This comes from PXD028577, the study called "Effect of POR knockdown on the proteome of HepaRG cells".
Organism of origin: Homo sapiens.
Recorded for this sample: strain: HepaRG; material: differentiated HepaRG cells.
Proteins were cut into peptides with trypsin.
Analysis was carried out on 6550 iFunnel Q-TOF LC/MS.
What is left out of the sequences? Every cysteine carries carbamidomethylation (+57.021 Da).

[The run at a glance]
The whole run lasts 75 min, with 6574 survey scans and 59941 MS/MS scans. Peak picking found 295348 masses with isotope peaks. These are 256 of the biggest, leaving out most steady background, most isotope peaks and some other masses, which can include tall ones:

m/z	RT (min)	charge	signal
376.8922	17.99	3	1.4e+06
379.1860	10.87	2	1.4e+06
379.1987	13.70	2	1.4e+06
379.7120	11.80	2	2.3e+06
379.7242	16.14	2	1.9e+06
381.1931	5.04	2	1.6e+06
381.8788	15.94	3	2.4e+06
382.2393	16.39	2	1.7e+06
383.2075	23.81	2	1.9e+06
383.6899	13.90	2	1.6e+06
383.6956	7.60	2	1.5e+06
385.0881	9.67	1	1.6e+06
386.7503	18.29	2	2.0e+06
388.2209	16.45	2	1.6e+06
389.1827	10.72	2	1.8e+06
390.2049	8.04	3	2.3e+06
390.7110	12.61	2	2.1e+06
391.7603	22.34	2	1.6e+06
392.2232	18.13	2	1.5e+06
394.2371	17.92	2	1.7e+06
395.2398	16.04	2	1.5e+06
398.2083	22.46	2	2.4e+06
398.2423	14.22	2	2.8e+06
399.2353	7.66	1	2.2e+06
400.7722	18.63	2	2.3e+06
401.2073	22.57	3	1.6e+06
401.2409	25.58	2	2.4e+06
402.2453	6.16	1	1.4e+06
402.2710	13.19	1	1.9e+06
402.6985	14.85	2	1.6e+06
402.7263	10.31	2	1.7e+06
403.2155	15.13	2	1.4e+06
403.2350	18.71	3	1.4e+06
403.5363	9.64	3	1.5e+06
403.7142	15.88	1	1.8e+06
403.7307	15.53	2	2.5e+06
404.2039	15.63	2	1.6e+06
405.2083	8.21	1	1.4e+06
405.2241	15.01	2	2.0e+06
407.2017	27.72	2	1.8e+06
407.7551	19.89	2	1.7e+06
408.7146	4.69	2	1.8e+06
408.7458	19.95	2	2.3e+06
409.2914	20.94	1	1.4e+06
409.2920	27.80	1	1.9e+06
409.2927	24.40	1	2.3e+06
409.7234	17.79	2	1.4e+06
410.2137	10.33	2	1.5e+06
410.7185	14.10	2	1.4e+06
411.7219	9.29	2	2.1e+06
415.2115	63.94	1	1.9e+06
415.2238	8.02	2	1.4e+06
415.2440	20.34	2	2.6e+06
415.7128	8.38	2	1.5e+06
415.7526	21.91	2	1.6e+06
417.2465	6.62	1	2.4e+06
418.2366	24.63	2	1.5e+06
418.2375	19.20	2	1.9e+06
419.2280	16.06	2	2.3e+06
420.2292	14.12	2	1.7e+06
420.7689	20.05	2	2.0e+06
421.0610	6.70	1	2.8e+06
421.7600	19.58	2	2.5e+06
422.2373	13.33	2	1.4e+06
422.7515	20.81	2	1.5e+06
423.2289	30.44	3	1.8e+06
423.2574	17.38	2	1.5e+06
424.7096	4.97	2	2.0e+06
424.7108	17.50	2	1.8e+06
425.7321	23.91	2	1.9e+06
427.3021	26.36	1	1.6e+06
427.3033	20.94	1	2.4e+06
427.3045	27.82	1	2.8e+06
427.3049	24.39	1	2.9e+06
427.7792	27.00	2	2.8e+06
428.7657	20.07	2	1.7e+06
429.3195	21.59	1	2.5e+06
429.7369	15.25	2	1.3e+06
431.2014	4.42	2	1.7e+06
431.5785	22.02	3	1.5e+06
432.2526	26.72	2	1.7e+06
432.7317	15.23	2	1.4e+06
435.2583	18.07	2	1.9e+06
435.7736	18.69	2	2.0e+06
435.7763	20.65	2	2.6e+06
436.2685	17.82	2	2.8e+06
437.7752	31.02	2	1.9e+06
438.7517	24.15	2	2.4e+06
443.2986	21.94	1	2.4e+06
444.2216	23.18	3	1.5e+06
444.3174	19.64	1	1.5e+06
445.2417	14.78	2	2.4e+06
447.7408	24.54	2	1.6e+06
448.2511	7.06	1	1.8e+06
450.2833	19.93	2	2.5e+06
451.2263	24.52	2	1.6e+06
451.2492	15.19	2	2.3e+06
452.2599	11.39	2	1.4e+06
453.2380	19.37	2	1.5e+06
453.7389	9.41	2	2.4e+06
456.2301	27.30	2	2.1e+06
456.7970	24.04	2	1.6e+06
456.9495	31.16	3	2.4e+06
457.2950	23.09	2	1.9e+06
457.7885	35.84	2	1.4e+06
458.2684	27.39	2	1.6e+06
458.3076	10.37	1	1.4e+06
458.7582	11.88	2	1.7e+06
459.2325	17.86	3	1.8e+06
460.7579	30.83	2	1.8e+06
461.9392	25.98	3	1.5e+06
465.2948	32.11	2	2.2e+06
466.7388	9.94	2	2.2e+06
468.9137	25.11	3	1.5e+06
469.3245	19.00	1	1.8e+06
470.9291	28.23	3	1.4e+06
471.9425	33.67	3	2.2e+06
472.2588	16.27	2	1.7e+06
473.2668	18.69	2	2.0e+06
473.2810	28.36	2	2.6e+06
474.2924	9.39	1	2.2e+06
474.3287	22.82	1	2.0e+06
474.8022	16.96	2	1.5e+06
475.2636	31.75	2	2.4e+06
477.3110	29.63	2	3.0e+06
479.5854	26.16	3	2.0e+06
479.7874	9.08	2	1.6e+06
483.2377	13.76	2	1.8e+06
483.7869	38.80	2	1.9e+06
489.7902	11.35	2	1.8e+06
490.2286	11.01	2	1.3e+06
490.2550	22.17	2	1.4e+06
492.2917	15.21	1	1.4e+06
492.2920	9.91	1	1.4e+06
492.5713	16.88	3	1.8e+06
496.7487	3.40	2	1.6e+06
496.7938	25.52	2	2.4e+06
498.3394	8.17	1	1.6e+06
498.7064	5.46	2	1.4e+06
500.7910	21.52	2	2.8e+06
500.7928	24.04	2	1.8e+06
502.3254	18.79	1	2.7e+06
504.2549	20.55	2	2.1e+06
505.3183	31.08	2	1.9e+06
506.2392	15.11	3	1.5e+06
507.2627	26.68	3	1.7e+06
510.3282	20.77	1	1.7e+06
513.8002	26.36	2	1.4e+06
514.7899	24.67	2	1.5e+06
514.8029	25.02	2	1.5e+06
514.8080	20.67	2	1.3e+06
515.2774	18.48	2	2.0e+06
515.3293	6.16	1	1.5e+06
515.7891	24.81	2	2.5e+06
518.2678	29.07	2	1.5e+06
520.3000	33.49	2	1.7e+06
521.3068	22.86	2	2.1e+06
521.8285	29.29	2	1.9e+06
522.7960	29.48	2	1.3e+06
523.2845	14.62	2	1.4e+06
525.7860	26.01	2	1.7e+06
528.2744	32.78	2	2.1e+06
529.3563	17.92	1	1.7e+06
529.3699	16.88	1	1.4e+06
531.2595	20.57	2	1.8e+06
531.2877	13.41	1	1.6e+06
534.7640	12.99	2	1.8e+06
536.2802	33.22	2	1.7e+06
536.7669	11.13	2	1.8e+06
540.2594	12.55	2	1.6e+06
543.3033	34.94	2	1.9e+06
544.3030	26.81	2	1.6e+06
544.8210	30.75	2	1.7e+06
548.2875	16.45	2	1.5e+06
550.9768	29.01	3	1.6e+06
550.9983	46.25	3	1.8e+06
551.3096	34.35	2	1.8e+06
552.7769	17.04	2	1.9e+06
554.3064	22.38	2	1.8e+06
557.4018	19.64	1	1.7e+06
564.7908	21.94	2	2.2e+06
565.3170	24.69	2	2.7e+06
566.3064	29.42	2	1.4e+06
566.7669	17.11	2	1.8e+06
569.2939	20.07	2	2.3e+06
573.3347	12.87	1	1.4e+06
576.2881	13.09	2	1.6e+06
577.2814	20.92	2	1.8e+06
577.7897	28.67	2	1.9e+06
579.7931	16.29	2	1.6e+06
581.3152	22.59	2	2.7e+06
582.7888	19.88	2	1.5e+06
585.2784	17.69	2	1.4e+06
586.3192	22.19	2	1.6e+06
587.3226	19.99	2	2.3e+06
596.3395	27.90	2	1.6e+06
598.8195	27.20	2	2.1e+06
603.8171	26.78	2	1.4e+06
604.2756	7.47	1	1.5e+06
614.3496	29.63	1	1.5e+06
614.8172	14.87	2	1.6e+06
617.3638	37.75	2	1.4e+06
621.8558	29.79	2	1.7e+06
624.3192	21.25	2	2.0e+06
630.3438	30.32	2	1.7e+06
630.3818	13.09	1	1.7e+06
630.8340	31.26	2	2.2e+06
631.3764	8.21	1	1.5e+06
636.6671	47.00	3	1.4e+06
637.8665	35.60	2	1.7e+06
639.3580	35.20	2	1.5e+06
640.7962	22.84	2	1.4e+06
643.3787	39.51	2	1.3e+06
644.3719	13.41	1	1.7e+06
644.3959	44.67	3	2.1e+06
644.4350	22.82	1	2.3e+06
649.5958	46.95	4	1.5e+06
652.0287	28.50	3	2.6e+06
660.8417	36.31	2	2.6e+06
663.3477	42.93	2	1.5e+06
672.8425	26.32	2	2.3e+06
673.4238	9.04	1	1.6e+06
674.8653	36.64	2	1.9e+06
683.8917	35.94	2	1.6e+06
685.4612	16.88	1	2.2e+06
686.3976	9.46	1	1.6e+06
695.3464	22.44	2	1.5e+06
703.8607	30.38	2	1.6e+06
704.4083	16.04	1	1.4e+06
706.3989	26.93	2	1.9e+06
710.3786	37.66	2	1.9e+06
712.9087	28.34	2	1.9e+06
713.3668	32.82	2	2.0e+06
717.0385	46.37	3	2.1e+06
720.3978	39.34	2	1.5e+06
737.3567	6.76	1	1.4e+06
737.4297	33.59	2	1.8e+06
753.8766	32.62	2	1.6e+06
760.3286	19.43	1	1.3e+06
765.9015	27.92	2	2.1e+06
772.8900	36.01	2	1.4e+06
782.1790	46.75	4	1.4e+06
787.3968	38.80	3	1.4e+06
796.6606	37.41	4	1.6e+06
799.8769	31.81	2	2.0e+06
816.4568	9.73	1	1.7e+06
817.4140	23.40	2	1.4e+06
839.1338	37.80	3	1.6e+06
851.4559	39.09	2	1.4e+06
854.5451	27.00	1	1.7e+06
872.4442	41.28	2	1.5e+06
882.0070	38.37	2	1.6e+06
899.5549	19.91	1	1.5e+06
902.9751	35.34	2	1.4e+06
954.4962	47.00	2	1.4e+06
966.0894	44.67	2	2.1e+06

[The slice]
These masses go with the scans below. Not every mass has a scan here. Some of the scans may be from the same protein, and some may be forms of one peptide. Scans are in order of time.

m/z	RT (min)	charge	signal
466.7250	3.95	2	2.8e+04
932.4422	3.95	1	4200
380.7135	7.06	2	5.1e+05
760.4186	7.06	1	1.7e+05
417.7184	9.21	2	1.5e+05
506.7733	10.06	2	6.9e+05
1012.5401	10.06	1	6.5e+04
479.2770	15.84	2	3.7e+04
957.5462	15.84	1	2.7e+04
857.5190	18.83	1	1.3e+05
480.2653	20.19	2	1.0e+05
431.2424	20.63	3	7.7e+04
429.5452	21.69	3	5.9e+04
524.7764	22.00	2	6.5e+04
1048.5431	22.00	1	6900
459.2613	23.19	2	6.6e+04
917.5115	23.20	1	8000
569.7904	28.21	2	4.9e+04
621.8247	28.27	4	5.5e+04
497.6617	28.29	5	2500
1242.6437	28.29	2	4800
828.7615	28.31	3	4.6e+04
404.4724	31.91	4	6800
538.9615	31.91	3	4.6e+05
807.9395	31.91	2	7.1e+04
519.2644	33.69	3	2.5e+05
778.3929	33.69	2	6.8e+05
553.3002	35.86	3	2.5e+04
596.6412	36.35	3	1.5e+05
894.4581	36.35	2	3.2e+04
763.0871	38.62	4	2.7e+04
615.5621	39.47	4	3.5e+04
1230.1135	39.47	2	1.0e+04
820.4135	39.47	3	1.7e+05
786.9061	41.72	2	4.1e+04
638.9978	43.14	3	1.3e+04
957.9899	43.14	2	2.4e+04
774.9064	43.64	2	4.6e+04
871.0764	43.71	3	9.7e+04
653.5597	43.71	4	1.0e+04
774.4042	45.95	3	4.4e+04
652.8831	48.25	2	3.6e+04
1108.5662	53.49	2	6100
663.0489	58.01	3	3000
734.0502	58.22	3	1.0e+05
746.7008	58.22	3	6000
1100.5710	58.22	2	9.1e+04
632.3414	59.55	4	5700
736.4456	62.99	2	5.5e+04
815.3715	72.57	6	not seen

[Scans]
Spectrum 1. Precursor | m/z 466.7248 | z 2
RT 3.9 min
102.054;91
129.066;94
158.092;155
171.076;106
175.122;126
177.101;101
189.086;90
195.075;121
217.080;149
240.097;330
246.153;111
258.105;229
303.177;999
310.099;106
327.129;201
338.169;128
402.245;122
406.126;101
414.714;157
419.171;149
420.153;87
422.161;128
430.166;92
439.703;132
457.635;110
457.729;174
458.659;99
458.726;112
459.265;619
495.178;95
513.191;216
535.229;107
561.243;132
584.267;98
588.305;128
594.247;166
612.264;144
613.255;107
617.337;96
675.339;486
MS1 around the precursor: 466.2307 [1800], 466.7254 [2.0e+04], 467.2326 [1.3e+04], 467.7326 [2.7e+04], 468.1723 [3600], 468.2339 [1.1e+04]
Peptide: EQSEGVGAR (0.99)
Peak identities: 102.054: a1 | 129.066: int GA | 158.092: y1-NH3 | 175.122: y1 | 189.086: int SE-CO | 217.080: int SE | 240.097: b2-H2O | 246.153: y2 | 258.105: b2 | 303.177: y3 | 327.129: b3-H2O | 338.169: y7²⁺ | 402.245: y4 | 457.729: prec-H2O²⁺ | 459.265: y5 | 513.191: b5-H2O | 588.305: y6 | 612.264: b6-H2O | 613.255: b6-NH3 | 675.339: y7

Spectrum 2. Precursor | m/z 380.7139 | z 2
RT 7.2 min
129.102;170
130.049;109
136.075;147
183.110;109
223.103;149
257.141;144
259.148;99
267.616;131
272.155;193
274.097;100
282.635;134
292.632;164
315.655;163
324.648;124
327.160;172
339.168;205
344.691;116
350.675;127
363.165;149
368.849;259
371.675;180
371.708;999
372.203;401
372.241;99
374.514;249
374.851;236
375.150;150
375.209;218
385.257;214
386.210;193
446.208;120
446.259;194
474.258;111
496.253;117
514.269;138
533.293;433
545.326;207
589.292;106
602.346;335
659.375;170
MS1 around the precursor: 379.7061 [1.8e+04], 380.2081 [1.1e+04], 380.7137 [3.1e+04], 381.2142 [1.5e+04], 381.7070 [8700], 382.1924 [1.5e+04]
Peptide: TGGVEAVK (0.99)
Peak identities: 129.102: y1-H2O | 371.708: prec-H2O²⁺ | 372.203: prec-NH3²⁺ | 446.259: y4 | 545.326: y5 | 602.346: y6 | 659.375: y7

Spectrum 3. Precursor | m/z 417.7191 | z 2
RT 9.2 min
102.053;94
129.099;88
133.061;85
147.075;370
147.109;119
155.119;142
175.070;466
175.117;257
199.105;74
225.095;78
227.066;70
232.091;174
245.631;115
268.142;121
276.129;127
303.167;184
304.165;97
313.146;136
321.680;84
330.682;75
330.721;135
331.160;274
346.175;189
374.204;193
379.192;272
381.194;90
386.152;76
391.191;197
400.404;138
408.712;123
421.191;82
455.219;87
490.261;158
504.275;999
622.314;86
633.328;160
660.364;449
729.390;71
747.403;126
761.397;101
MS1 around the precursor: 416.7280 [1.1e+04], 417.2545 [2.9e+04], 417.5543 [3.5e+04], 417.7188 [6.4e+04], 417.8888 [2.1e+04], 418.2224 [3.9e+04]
Peptide: SKDLESR (0.80); else another sequence or form (0.20)
Peak identities: 102.053: imm(E) | 175.117: y1 | 199.105: b2-NH3 | 303.167: a3 | 313.146: b3-H2O | 331.160: b3 | 374.204: y6²⁺ | 391.191: y3 | 408.712: prec-H2O²⁺ | 504.275: y4 | 729.390: y6-H2O | 747.403: y6

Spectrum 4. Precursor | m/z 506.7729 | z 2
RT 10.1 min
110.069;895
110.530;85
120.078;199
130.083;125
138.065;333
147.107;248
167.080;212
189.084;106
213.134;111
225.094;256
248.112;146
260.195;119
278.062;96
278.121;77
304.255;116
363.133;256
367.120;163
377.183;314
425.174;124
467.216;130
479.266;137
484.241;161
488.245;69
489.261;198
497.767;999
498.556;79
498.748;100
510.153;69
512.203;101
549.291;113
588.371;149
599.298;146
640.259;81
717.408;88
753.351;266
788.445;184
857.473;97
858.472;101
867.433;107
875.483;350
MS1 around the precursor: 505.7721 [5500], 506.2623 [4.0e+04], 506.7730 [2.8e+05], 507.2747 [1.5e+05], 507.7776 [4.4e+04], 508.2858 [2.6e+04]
Peptide: HSAESQILK (0.99)
Peak identities: 110.069: imm(H) | 130.083: y1-NH3 | 225.094: b2 | 260.195: y2 | 278.121: b3-H2O | 377.183: b7²⁺ | 425.174: b4 | 497.767: prec-H2O²⁺ | 512.203: b5 | 588.371: y5 | 640.259: b6 | 717.408: y6 | 753.351: b7 | 788.445: y7 | 857.473: y8-H2O | 858.472: y8-NH3 | 875.483: y8

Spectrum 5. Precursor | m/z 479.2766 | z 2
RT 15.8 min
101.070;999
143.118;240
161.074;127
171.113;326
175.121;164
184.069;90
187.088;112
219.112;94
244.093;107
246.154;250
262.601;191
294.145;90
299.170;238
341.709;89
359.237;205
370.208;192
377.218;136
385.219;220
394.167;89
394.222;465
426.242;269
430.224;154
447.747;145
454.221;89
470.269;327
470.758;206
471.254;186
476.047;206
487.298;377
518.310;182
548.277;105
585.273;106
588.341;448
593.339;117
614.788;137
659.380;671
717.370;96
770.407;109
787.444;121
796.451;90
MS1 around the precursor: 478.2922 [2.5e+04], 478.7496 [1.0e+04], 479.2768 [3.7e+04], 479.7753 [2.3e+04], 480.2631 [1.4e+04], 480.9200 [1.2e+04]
Peptide: GLQATQLAR (0.99)
Peak identities: 101.070: imm(Q) | 143.118: a2 | 171.113: b2 | 175.121: y1 | 246.154: y2 | 299.170: b3 | 359.237: y3 | 370.208: b4 | 385.219: y7-H2O²⁺ | 394.222: y7²⁺ | 454.221: b5-NH3 | 470.269: prec-H2O²⁺ | 470.758: prec-NH3²⁺ | 471.254: b5 | 487.298: y4 | 588.341: y5 | 659.380: y6 | 770.407: y7-NH3 | 787.444: y7

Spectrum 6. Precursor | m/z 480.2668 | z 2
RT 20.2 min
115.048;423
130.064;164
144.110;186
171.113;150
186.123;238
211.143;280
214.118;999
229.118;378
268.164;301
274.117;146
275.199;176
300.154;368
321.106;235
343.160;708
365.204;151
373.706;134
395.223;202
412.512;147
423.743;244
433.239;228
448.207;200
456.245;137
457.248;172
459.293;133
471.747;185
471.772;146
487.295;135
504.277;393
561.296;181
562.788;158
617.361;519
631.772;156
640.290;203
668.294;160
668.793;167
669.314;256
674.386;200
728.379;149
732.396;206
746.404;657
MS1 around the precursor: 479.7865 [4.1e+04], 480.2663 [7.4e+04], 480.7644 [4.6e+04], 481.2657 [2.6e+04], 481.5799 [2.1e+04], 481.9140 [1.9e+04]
Peptide: unknown

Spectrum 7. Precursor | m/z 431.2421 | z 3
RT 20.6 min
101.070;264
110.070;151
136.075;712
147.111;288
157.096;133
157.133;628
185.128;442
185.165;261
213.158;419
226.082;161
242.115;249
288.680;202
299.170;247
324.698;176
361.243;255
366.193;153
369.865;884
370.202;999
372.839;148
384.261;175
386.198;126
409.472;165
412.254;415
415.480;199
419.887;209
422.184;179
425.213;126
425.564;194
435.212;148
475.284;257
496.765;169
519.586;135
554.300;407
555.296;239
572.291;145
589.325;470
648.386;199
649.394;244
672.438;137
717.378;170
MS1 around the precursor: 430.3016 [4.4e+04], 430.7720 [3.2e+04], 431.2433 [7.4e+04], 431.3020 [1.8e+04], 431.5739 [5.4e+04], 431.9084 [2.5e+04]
Peptide: LNAIYQNNLTK (0.85); else another sequence or form (0.15)
Peak identities: 101.070: imm(Q) | 136.075: imm(Y) | 147.111: y1 | 299.170: b3 | 361.243: y3 | 384.261: a4 | 412.254: b4 | 425.564: prec-NH3³⁺ | 475.284: y4 | 572.291: y5-NH3 | 589.325: y5 | 717.378: y6

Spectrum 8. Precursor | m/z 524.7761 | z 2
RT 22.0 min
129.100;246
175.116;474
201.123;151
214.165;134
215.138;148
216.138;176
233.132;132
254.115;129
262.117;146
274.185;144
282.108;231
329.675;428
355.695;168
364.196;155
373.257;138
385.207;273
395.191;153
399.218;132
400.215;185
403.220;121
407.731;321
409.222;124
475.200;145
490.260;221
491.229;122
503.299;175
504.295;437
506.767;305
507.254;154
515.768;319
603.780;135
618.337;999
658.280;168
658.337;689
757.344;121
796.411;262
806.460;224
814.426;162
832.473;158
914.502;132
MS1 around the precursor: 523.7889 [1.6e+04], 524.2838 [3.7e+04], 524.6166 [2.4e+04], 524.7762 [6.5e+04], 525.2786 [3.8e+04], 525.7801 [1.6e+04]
Peptide: ESTLNMVVR (0.99)
Peak identities: 175.116: y1 | 274.185: y2 | 373.257: y3 | 407.731: y7-H2O²⁺ | 504.295: y4 | 515.768: prec-H2O²⁺ | 618.337: y5 | 658.280: b6-H2O | 757.344: b7-H2O | 832.473: y7

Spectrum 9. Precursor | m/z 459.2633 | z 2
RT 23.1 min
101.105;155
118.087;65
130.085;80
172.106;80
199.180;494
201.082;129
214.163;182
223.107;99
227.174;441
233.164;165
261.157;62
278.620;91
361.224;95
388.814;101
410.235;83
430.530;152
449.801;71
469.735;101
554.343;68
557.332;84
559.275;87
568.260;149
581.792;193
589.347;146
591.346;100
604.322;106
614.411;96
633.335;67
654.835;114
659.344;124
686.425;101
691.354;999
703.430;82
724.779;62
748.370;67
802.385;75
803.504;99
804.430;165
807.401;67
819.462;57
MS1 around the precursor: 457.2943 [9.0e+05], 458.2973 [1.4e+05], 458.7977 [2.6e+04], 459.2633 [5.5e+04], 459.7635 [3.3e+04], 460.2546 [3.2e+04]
Peptide: LISGWVSR (0.99)
Peak identities: 199.180: a2 | 227.174: b2 | 361.224: y3 | 604.322: y5 | 691.354: y6 | 804.430: y7

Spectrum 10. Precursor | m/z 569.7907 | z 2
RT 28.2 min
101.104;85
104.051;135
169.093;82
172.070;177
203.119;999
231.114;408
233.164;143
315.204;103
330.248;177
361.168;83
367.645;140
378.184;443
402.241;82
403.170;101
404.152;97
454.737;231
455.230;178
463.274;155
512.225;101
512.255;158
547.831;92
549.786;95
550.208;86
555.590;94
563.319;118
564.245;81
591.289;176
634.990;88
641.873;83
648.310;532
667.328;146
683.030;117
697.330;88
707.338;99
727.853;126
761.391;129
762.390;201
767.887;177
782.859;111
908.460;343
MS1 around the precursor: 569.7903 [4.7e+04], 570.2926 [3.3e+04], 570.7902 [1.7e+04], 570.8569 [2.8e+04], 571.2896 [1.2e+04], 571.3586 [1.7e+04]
Peptide: MVFIGGINCK (0.75); else another sequence or form (0.25)
Peak identities: 104.051: imm(M) | 203.119: a2 | 231.114: b2 | 378.184: b3 | 403.170: y3-H2O | 404.152: y3-NH3 | 454.737: y8²⁺ | 591.289: y5 | 648.310: y6 | 761.391: y7 | 908.460: y8

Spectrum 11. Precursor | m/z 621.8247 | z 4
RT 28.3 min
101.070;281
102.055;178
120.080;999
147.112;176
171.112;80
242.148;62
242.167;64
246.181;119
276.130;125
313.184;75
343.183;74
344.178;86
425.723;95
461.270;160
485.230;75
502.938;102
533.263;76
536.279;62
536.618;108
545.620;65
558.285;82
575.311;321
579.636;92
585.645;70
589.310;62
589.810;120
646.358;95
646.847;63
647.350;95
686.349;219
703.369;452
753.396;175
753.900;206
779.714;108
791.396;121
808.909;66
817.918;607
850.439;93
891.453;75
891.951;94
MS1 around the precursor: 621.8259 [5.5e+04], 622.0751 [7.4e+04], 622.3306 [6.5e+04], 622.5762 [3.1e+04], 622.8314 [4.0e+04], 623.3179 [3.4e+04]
Peptide: LGIQTDDKGHIIVDEFQNTNVK (0.99)
Peak identities: 101.070: imm(Q) | 102.055: imm(E) | 120.080: imm(F) | 147.112: y1 | 171.112: b2 | 242.148: int IQ | 246.181: y2 | 276.130: int FQ | 343.183: y6-H2O²⁺ | 425.723: y7²⁺ | 461.270: y4 | 533.263: b10²⁺ | 545.620: b15³⁺ | 558.285: y5-NH3 | 575.311: y5 | 589.810: b11²⁺ | 646.358: b12²⁺ | 686.349: y6-NH3 | 703.369: y6 | 753.396: b14²⁺ | 753.900: b14²⁺+i | 808.909: b15-H2O²⁺ | 817.918: b15²⁺ | 850.439: y7 | 891.453: b16²⁺ | 891.951: b16²⁺+i

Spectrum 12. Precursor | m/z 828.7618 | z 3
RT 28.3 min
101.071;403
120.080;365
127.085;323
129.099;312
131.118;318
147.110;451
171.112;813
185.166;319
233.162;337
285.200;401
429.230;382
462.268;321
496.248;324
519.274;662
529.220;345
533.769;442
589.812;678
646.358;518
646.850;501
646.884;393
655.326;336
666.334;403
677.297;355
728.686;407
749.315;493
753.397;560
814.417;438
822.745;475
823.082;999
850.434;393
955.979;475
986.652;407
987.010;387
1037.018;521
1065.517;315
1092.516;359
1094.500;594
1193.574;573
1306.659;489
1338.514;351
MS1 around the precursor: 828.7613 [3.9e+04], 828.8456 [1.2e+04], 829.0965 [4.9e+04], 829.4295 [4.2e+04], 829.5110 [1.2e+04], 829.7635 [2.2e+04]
The same neutral mass as scan 11, in a different charge state and at about the same time. Recurring here: scan 11's b2, b11²⁺, b12²⁺, b14²⁺, y1 and y7.
Peptide: LGIQTDDKGHIIVDEFQNTNVK (0.90)
Peak identities: 101.071: imm(Q) | 120.080: imm(F) | 147.110: y1 | 171.112: b2 | 589.812: b11²⁺ | 646.358: b12²⁺ | 753.397: b14²⁺ | 822.745: prec-H2O³⁺ | 823.082: prec-NH3³⁺ | 850.434: y7 | 1037.018: y18²⁺ | 1065.517: b10 | 1092.516: y19-NH3²⁺ | 1094.500: y9 | 1193.574: y10 | 1306.659: y11

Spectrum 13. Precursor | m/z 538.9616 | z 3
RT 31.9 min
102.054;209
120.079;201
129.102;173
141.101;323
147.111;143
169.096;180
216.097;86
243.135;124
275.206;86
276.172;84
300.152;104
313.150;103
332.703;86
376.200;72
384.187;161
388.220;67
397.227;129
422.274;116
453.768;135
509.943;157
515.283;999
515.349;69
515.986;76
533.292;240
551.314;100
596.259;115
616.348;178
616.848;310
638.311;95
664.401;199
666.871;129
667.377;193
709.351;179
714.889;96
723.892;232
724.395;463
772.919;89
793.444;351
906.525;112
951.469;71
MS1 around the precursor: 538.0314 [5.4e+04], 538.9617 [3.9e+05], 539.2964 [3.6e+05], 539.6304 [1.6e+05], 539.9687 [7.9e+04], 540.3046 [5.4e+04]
Peptide: APNTPDILEIEFKK (0.99)
Peak identities: 102.054: imm(E) | 120.079: imm(F) | 129.102: y1-H2O | 141.101: a2 | 147.111: y1 | 169.096: b2 | 216.097: int NT | 243.135: int LE | 275.206: y2 | 276.172: int FK | 313.150: int PNT | 332.703: y5²⁺ | 384.187: b4 | 388.220: y6-H2O²⁺ | 397.227: y6²⁺ | 422.274: y3 | 453.768: y7²⁺ | 515.283: y13³⁺ | 533.292: prec-NH3³⁺ | 551.314: y4 | 596.259: b6 | 616.348: y10²⁺ | 638.311: int PNTPDI | 664.401: y5 | 666.871: y11²⁺ | 667.377: y11²⁺+i | 709.351: b7 | 714.889: y12-H2O²⁺ | 723.892: y12²⁺ | 793.444: y6 | 906.525: y7 | 951.469: b9

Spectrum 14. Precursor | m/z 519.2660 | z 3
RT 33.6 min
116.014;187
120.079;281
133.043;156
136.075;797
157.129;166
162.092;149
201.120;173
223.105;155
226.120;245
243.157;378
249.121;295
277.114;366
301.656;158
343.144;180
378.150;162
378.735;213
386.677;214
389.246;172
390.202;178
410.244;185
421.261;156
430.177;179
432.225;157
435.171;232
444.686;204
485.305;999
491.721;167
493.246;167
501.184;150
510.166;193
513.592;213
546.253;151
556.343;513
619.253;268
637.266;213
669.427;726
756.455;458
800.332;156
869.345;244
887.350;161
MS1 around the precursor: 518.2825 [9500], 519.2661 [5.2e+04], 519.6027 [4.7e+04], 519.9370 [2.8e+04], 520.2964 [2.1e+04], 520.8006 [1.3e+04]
Peptide: FELSCYSLAPQIK (0.99)
Peak identities: 120.079: imm(F) | 133.043: imm(C(cam)) | 136.075: imm(Y) | 201.120: int LS | 226.120: int PQ | 243.157: y4²⁺ | 249.121: a2 | 277.114: b2 | 378.735: y7²⁺ | 390.202: b3 | 485.305: y4 | 513.592: prec-NH3³⁺ | 556.343: y5 | 619.253: b5-H2O | 637.266: b5 | 669.427: y6 | 756.455: y7 | 800.332: b6 | 869.345: b7-H2O | 887.350: b7

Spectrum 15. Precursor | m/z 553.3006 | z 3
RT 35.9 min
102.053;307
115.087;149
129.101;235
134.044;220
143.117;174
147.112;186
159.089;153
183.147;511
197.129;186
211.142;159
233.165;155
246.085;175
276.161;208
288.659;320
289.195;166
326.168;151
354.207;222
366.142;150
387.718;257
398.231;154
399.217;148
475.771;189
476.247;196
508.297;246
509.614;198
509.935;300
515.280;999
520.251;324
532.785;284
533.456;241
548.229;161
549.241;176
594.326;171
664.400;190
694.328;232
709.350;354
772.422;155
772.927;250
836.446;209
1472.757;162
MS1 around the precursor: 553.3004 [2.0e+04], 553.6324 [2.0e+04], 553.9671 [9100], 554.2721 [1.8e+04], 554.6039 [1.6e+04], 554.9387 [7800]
Peptide: APNTPDILEIEFK(carb)K (0.35); else another sequence or form (0.65)
Peak identities: 129.101: y1-H2O | 147.112: y1 | 288.659: y4-H2O²⁺ | 354.207: y5²⁺ | 594.326: y4 | 709.350: b7 | 836.446: y6 | 1472.757: y12-NH3

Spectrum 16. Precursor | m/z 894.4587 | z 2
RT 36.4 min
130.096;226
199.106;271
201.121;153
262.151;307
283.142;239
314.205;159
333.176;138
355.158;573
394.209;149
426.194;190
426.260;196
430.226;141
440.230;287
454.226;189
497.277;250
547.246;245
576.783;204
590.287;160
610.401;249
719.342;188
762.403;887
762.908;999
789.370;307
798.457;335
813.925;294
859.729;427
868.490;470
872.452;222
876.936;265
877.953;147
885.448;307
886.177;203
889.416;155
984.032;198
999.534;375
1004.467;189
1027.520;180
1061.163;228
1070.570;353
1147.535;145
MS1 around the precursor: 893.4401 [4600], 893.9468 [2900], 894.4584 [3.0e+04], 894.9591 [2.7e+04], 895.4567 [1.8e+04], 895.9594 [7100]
Peptide: YTPEQVAMATVTALHR (0.90)
Peak identities: 355.158: int PEQ | 454.226: int PEQV | 762.403: y14²⁺ | 762.908: y14²⁺+i | 789.370: b7 | 868.490: y8 | 885.448: prec-H2O²⁺ | 999.534: y9 | 1070.570: y10

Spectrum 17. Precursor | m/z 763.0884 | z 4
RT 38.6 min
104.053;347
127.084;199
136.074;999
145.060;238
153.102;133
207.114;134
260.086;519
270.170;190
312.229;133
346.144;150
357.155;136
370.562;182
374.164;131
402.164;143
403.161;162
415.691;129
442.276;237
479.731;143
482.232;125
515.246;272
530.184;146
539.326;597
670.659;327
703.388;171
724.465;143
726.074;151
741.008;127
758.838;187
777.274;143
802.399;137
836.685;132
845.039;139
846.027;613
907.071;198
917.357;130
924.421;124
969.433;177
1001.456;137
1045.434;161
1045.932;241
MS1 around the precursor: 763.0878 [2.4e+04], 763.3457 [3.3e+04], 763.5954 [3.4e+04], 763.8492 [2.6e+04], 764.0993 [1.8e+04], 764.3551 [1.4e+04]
Peptide: SGDAAIVDMVPGKPM(ox)CVESFSDYPPLGR + a calcium ion in place of two protons (+37.947 Da) (site open) (0.20); else SGDAAIVDM(ox)VPGKPMCVESFSDYPPLGR plus a calcium ion in place of two protons (+37.947 Da), site not determined (0.20); else another sequence or form (0.60)
The peaks do not settle the modification site.
Peak identities (best match): 104.053: imm(M) | 136.074: imm(Y) | 145.060: b2 | 260.086: b3 | 270.170: y5²⁺ | 374.164: a5 | 402.164: b5 | 442.276: y4 | 515.246: b6 | 539.326: y5 | 758.838: prec-NH3⁴⁺ | 907.071: y24³⁺ | 969.433: y17-H2O²⁺

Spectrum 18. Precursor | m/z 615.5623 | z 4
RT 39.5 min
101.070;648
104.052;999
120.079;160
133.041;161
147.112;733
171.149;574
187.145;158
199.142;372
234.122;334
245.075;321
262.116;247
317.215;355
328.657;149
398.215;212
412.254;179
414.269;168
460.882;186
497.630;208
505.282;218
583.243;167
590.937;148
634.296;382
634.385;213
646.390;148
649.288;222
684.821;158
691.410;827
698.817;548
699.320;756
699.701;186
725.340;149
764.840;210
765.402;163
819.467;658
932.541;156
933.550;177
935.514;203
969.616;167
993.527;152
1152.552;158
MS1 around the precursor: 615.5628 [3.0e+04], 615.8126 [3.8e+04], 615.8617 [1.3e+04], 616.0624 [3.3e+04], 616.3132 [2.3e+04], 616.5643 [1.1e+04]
Peptide: VVGIHMQGLGCDEMLQGFAVAVK (0.99)
Peak identities: 101.070: imm(Q) | 104.052: imm(M) | 120.079: imm(F) | 133.041: imm(C(cam)) | 147.112: y1 | 171.149: a2 | 199.142: b2 | 245.075: int DE | 317.215: y3 | 634.296: b12²⁺ | 634.385: y6 | 691.410: y7 | 698.817: b13²⁺ | 699.320: b13²⁺+i | 725.340: y13-H2O²⁺ | 765.402: b7 | 819.467: y8 | 932.541: y9 | 933.550: y9+i | 935.514: b9 | 1152.552: b11

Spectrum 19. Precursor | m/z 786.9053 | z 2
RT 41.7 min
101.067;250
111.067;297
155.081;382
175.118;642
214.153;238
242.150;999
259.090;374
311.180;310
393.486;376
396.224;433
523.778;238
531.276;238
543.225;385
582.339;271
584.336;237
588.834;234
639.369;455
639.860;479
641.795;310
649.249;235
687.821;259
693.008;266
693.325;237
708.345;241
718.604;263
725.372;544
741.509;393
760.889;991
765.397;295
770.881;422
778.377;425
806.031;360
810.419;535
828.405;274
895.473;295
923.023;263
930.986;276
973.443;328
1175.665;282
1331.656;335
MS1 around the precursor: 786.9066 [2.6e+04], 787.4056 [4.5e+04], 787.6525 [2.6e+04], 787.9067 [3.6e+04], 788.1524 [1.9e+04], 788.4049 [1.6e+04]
Peptide: (carb)-VVLDDKDYFLFR (0.30); else another sequence or form (0.70)
Peak identities: 175.118: y1 | 214.153: a2 | 242.150: b2 | 582.339: y4 | 828.405: b7 | 1331.656: y10

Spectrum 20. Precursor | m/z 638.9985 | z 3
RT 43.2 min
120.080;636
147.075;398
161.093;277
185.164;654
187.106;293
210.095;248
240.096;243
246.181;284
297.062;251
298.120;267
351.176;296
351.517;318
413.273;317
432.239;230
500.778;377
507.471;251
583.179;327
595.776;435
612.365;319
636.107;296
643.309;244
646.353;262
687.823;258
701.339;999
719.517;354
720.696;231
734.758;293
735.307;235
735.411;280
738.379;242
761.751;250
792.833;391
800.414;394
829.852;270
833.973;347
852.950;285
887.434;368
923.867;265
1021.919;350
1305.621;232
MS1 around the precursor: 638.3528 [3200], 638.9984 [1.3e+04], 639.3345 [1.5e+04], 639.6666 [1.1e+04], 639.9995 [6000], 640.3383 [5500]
Peptide: VIVTGAAPMSTSVMTFFR (0.90)
Peak identities: 120.080: imm(F) | 185.164: a2 | 351.176: y5²⁺ | 413.273: b4 | 612.365: b7 | 643.309: y11-H2O²⁺ | 687.823: y12²⁺ | 701.339: y5 | 800.414: y6 | 887.434: y7

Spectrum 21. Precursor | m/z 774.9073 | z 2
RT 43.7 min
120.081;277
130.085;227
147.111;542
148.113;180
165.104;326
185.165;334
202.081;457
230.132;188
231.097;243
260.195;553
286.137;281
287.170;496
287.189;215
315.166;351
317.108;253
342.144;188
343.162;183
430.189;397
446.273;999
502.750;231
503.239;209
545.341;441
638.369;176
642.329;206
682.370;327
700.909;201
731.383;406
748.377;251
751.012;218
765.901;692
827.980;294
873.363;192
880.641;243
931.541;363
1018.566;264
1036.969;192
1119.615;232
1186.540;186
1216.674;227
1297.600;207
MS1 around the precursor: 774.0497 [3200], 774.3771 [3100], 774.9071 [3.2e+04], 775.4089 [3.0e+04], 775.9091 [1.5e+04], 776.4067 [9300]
Peptide: SGGLDTSCILVWLK (0.99)
Peak identities: 130.085: y1-NH3 | 147.111: y1 | 202.081: b3 | 260.195: y2 | 286.137: int GLD | 287.170: a4 | 315.166: b4 | 430.189: b5 | 446.273: y3 | 545.341: y4 | 731.383: y13²⁺ | 765.901: prec-H2O²⁺ | 873.363: b9-H2O | 931.541: y7 | 1018.566: y8 | 1119.615: y9

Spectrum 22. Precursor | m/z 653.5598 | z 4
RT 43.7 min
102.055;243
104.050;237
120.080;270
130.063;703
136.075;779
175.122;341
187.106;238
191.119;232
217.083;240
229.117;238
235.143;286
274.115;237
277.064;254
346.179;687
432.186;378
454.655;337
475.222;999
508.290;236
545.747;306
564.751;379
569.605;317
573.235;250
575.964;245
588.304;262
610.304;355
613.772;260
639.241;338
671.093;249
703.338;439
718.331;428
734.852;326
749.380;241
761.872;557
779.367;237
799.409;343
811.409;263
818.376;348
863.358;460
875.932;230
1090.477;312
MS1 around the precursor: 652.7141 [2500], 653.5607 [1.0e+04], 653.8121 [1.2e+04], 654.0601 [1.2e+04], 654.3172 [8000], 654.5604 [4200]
Peptide: KEPEAFDWSPVVTYVCDLEGNR (0.90)
Peak identities: 102.055: imm(E) | 120.080: imm(F) | 136.075: imm(Y) | 175.122: y1 | 229.117: int DL | 274.115: int WS | 346.179: y3 | 432.186: y7²⁺ | 475.222: y4 | 545.747: b9²⁺ | 588.304: y5 | 613.772: y10²⁺ | 703.338: y6 | 734.852: b13-H2O²⁺ | 863.358: y7 | 1090.477: b9

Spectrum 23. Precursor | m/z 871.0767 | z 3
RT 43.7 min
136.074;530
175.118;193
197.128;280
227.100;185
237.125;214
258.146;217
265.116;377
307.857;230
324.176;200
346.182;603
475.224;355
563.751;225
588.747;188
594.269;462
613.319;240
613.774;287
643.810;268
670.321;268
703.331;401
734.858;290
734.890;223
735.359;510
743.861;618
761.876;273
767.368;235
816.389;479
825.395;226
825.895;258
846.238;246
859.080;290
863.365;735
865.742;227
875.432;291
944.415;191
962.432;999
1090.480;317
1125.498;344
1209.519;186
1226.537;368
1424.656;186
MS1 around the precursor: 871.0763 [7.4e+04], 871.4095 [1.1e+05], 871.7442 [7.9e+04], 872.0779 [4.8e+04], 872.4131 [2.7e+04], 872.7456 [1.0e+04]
Same neutral mass as scan 22, at another charge and at about the same time. Recurring here: that scan's b9, y1, y3, y4, y6, y7 and y10²⁺.
Peptide: KEPEAFDWSPVVTYVCDLEGNR (0.99)
Peak identities: 136.074: imm(Y) | 175.118: y1 | 197.128: int PV | 227.100: int EP | 258.146: b2 | 265.116: int TY | 346.182: y3 | 475.224: y4 | 594.269: b10²⁺ | 613.774: y10²⁺ | 643.810: b11²⁺ | 703.331: y6 | 734.858: b13-H2O²⁺ | 735.359: b13-H2O²⁺+i | 743.861: b13²⁺ | 816.389: b14-H2O²⁺ | 825.395: b14²⁺ | 825.895: b14²⁺+i | 863.365: y7 | 944.415: y8-H2O | 962.432: y8 | 1090.480: b9 | 1125.498: y9 | 1209.519: y10-NH3 | 1226.537: y10

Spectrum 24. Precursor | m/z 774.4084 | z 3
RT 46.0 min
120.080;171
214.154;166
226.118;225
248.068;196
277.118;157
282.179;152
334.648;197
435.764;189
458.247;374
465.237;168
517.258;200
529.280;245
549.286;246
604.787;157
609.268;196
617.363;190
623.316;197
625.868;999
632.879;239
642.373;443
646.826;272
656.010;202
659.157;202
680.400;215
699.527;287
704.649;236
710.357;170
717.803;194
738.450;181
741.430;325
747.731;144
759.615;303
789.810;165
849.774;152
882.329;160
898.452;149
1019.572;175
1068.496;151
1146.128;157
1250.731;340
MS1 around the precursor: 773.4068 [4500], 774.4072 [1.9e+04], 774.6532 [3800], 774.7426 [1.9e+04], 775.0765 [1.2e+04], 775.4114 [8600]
Peptide: FELSCYSLAPQIK(carb)VIAPWR (0.40); else another sequence or form (0.60)
Peak identities: 120.080: imm(F) | 277.118: b2 | 282.179: int LAP | 458.247: y3 | 529.280: y4 | 617.363: y10-NH3²⁺ | 625.868: y10²⁺ | 642.373: y5 | 741.430: y6 | 1250.731: y10

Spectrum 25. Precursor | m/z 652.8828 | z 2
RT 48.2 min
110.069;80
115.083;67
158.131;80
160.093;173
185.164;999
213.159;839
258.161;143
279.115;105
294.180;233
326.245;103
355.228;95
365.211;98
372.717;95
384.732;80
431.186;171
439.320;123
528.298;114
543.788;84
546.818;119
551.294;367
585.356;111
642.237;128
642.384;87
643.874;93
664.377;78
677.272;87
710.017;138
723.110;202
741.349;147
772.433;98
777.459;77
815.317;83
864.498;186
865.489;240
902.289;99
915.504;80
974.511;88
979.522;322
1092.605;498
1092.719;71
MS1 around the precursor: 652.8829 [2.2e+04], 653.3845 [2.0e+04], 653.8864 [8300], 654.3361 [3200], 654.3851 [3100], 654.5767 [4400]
Peptide: LVLDSIIWAFK (0.99)
Peak identities: 185.164: a2 | 213.159: b2 | 294.180: y2 | 326.245: b3 | 528.298: b5 | 546.818: y9²⁺ | 551.294: y4 | 643.874: prec-H2O²⁺ | 664.377: y5 | 777.459: y6 | 864.498: y7 | 979.522: y8 | 1092.605: y9

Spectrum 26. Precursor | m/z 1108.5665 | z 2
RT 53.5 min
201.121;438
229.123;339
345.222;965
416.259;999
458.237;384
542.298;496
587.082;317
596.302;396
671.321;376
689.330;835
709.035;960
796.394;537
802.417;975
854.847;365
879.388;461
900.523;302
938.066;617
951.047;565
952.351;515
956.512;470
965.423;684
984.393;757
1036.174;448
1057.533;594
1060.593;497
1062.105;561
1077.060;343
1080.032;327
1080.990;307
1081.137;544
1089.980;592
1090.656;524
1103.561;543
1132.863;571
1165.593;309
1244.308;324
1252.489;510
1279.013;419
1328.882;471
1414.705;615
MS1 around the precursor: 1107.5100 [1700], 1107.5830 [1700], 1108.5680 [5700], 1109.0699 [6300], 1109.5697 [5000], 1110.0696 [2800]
Peptide: LPVMTM(ox)IPDVDCLLWAIGR (0.75); else LPVM(ox)TMIPDVDCLLWAIGR (0.15)
The peaks do not settle the modification site.
Peak identities (best match): 345.222: y3 | 416.259: y4 | 542.298: b5 | 671.321: b6-H2O | 689.330: b6 | 802.417: b7 | 1103.561: y9 | 1414.705: y12

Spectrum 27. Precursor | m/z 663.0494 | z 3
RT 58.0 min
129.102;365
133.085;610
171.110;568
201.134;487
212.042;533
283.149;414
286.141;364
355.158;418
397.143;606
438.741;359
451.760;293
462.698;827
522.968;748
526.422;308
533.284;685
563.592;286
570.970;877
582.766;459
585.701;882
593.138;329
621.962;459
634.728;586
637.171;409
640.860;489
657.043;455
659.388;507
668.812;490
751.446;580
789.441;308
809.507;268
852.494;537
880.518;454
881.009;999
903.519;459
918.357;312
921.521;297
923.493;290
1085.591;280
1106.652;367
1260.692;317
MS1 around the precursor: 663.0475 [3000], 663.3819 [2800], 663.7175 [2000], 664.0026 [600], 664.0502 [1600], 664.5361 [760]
Peptide: N(deam)LGSLLKPGGFLVIMDALK (0.75); else another sequence or form (0.25)
Peak identities: 129.102: y1-H2O | 286.141: b3 | 355.158: b4-H2O | 640.860: b13-NH3²⁺ | 657.043: prec-H2O³⁺ | 751.446: y14²⁺ | 789.441: y7 | 921.521: b10-NH3 | 1085.591: b11 | 1260.692: y12

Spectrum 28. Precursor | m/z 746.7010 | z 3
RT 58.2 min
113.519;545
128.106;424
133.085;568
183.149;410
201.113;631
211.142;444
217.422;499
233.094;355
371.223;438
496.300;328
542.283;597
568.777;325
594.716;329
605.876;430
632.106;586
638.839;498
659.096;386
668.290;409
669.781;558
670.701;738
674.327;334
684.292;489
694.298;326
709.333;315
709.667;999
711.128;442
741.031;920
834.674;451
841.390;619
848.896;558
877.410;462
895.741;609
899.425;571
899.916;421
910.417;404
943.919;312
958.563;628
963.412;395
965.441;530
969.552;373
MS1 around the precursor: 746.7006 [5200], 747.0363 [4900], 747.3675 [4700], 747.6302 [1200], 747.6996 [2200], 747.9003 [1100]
Peptide: unassigned

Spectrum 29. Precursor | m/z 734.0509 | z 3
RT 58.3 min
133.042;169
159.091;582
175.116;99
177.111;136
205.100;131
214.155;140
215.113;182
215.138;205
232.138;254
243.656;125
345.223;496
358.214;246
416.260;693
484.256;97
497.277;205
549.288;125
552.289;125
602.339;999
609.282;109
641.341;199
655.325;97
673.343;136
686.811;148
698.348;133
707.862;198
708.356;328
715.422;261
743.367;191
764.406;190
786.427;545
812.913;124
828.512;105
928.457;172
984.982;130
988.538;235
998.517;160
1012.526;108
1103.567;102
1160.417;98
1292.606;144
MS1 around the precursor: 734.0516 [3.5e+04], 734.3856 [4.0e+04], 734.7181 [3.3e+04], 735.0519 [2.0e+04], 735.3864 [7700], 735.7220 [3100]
Peptide: LPVMTMIPDVDCLLWAIGR (0.99)
Peak identities: 133.042: imm(C(cam)) | 159.091: imm(W) | 175.116: y1 | 215.113: y2-NH3 | 232.138: y2 | 345.223: y3 | 358.214: y6²⁺ | 416.260: y4 | 552.289: y9²⁺ | 602.339: y5 | 655.325: b6-H2O | 673.343: b6 | 707.862: y12²⁺ | 715.422: y6 | 764.406: y13²⁺ | 786.427: b7 | 828.512: y7 | 988.538: y8 | 998.517: b9 | 1103.567: y9

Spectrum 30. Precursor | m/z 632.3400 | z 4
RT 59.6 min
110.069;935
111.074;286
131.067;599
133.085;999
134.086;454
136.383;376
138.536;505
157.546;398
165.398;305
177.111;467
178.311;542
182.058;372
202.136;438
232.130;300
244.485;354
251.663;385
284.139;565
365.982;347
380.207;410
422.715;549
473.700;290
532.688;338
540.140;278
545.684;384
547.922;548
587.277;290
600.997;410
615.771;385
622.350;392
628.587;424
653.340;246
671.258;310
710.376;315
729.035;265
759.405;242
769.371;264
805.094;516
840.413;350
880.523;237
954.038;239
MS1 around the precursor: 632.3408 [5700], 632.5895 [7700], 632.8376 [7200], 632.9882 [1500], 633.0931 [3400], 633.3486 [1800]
Peptide: no reliable match

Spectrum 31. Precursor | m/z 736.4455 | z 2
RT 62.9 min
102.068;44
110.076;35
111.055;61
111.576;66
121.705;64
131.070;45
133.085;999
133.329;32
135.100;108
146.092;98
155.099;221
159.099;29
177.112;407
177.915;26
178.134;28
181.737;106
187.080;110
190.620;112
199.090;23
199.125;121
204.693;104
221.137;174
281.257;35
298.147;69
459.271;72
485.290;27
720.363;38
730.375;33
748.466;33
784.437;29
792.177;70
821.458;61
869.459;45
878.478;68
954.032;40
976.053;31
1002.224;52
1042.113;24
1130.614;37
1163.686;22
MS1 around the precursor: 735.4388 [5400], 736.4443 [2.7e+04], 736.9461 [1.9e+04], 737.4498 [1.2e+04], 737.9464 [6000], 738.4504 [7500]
Peptide: no reliable match

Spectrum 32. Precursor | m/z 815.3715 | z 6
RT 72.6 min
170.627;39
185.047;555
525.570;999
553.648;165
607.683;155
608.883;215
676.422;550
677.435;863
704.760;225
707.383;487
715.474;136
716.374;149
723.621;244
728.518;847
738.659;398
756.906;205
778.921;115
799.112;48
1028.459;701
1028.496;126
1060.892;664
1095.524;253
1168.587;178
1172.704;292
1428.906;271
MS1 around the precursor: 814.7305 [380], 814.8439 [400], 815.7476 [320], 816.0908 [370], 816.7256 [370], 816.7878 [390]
Peptide: unknown

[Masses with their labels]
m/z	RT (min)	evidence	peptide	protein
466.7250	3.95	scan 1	EQSEGVGAR	PIR
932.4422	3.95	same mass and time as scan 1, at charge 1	EQSEGVGAR	PIR
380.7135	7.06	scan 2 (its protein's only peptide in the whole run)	TGGVEAVK	WASL (rests on one peptide)
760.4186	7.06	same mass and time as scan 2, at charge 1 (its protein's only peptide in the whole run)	TGGVEAVK	WASL (rests on one peptide)
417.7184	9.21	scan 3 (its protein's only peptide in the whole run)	SKDLESR (uncertain)	TFE3, if the peptide is right (rests on one peptide)
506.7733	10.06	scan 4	HSAESQILK	NNMT
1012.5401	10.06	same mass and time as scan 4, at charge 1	HSAESQILK	NNMT
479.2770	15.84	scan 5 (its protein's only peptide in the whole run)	GLQATQLAR	TSTD1 (rests on one peptide)
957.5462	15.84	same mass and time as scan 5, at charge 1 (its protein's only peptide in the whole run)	GLQATQLAR	TSTD1 (rests on one peptide)
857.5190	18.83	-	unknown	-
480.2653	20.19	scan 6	unknown	-
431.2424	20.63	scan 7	LNAIYQNNLTK	GSR
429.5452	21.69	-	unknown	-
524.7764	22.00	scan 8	ESTLNMVVR	HTRA1
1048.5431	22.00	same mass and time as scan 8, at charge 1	ESTLNMVVR	HTRA1
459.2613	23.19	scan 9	LISGWVSR	XPO1
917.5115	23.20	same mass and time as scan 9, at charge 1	LISGWVSR	XPO1
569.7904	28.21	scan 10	MVFIGGINCK (uncertain)	UGT1A6, if the peptide is right
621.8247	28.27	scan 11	LGIQTDDKGHIIVDEFQNTNVK	GSR
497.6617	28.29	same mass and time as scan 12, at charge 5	LGIQTDDKGHIIVDEFQNTNVK	GSR
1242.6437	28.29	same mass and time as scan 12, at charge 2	LGIQTDDKGHIIVDEFQNTNVK	GSR
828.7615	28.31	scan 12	LGIQTDDKGHIIVDEFQNTNVK	GSR
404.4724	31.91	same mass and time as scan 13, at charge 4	APNTPDILEIEFKK	ASS1
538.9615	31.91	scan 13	APNTPDILEIEFKK	ASS1
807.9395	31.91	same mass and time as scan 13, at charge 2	APNTPDILEIEFKK	ASS1
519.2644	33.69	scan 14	FELSCYSLAPQIK	ASS1
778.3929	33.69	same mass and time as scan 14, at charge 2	FELSCYSLAPQIK	ASS1
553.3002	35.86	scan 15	APNTPDILEIEFK(carb)K (only a guess)	ASS1, if the peptide is right
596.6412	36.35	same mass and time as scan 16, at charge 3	YTPEQVAMATVTALHR	ALDOB
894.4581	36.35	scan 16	YTPEQVAMATVTALHR	ALDOB
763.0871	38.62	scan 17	SGDAAIVDMVPGKPM(ox)CVESFSDYPPLGR plus a calcium ion in place of two protons (+37.947 Da), site not determined (only a guess)	EEF1A1 (or a close relative), if the peptide is right
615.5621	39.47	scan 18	VVGIHMQGLGCDEMLQGFAVAVK	GSR
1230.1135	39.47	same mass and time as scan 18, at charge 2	VVGIHMQGLGCDEMLQGFAVAVK	GSR
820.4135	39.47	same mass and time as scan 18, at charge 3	VVGIHMQGLGCDEMLQGFAVAVK	GSR
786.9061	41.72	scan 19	(carb)-VVLDDKDYFLFR (only a guess)	HSPE1, if the peptide is right
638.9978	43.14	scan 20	VIVTGAAPMSTSVMTFFR	ACSL5
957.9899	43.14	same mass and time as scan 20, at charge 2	VIVTGAAPMSTSVMTFFR	ACSL5
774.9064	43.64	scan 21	SGGLDTSCILVWLK	ASS1
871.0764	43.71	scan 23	KEPEAFDWSPVVTYVCDLEGNR	NNMT
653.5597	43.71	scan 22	KEPEAFDWSPVVTYVCDLEGNR	NNMT
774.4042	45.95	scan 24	FELSCYSLAPQIK(carb)VIAPWR (only a guess)	ASS1, if the peptide is right
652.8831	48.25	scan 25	LVLDSIIWAFK	XPO1
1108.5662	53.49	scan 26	LPVMTM(ox)IPDVDCLLWAIGR (site uncertain)	GSR
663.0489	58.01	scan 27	N(deam)LGSLLKPGGFLVIMDALK (uncertain)	NNMT, if the peptide is right
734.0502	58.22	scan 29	LPVMTMIPDVDCLLWAIGR	GSR
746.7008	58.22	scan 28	unknown	-
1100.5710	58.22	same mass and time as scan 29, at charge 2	LPVMTMIPDVDCLLWAIGR	GSR
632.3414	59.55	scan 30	unknown	-
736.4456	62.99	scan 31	unknown	-
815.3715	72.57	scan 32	unknown	-

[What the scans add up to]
- Scans 4, 22 and 23: 2 peptides of Nicotinamide N-methyltransferase (NNMT, P40261). These scans cover residues 31-39 and 100-121 of its 264 residues. Scan 27 may belong here too.
- Scans 7, 11, 12, 18, 26 and 29: 4 peptides of Glutathione reductase, mitochondrial (GSR, P00390). These scans cover residues 154-164, 317-335, 347-368 and 474-496 of its 522 residues.
- Scans 9 and 25: 2 peptides of Exportin-1 (XPO1, O14980). These scans cover residues 758-765 and 873-883 of its 1071 residues.
- Scans 13, 14 and 21: 3 peptides of Argininosuccinate synthase (ASS1, P00966). These scans cover residues 12-25, 128-140 and 216-229 of its 412 residues. Scans 15 and 24 may belong here too.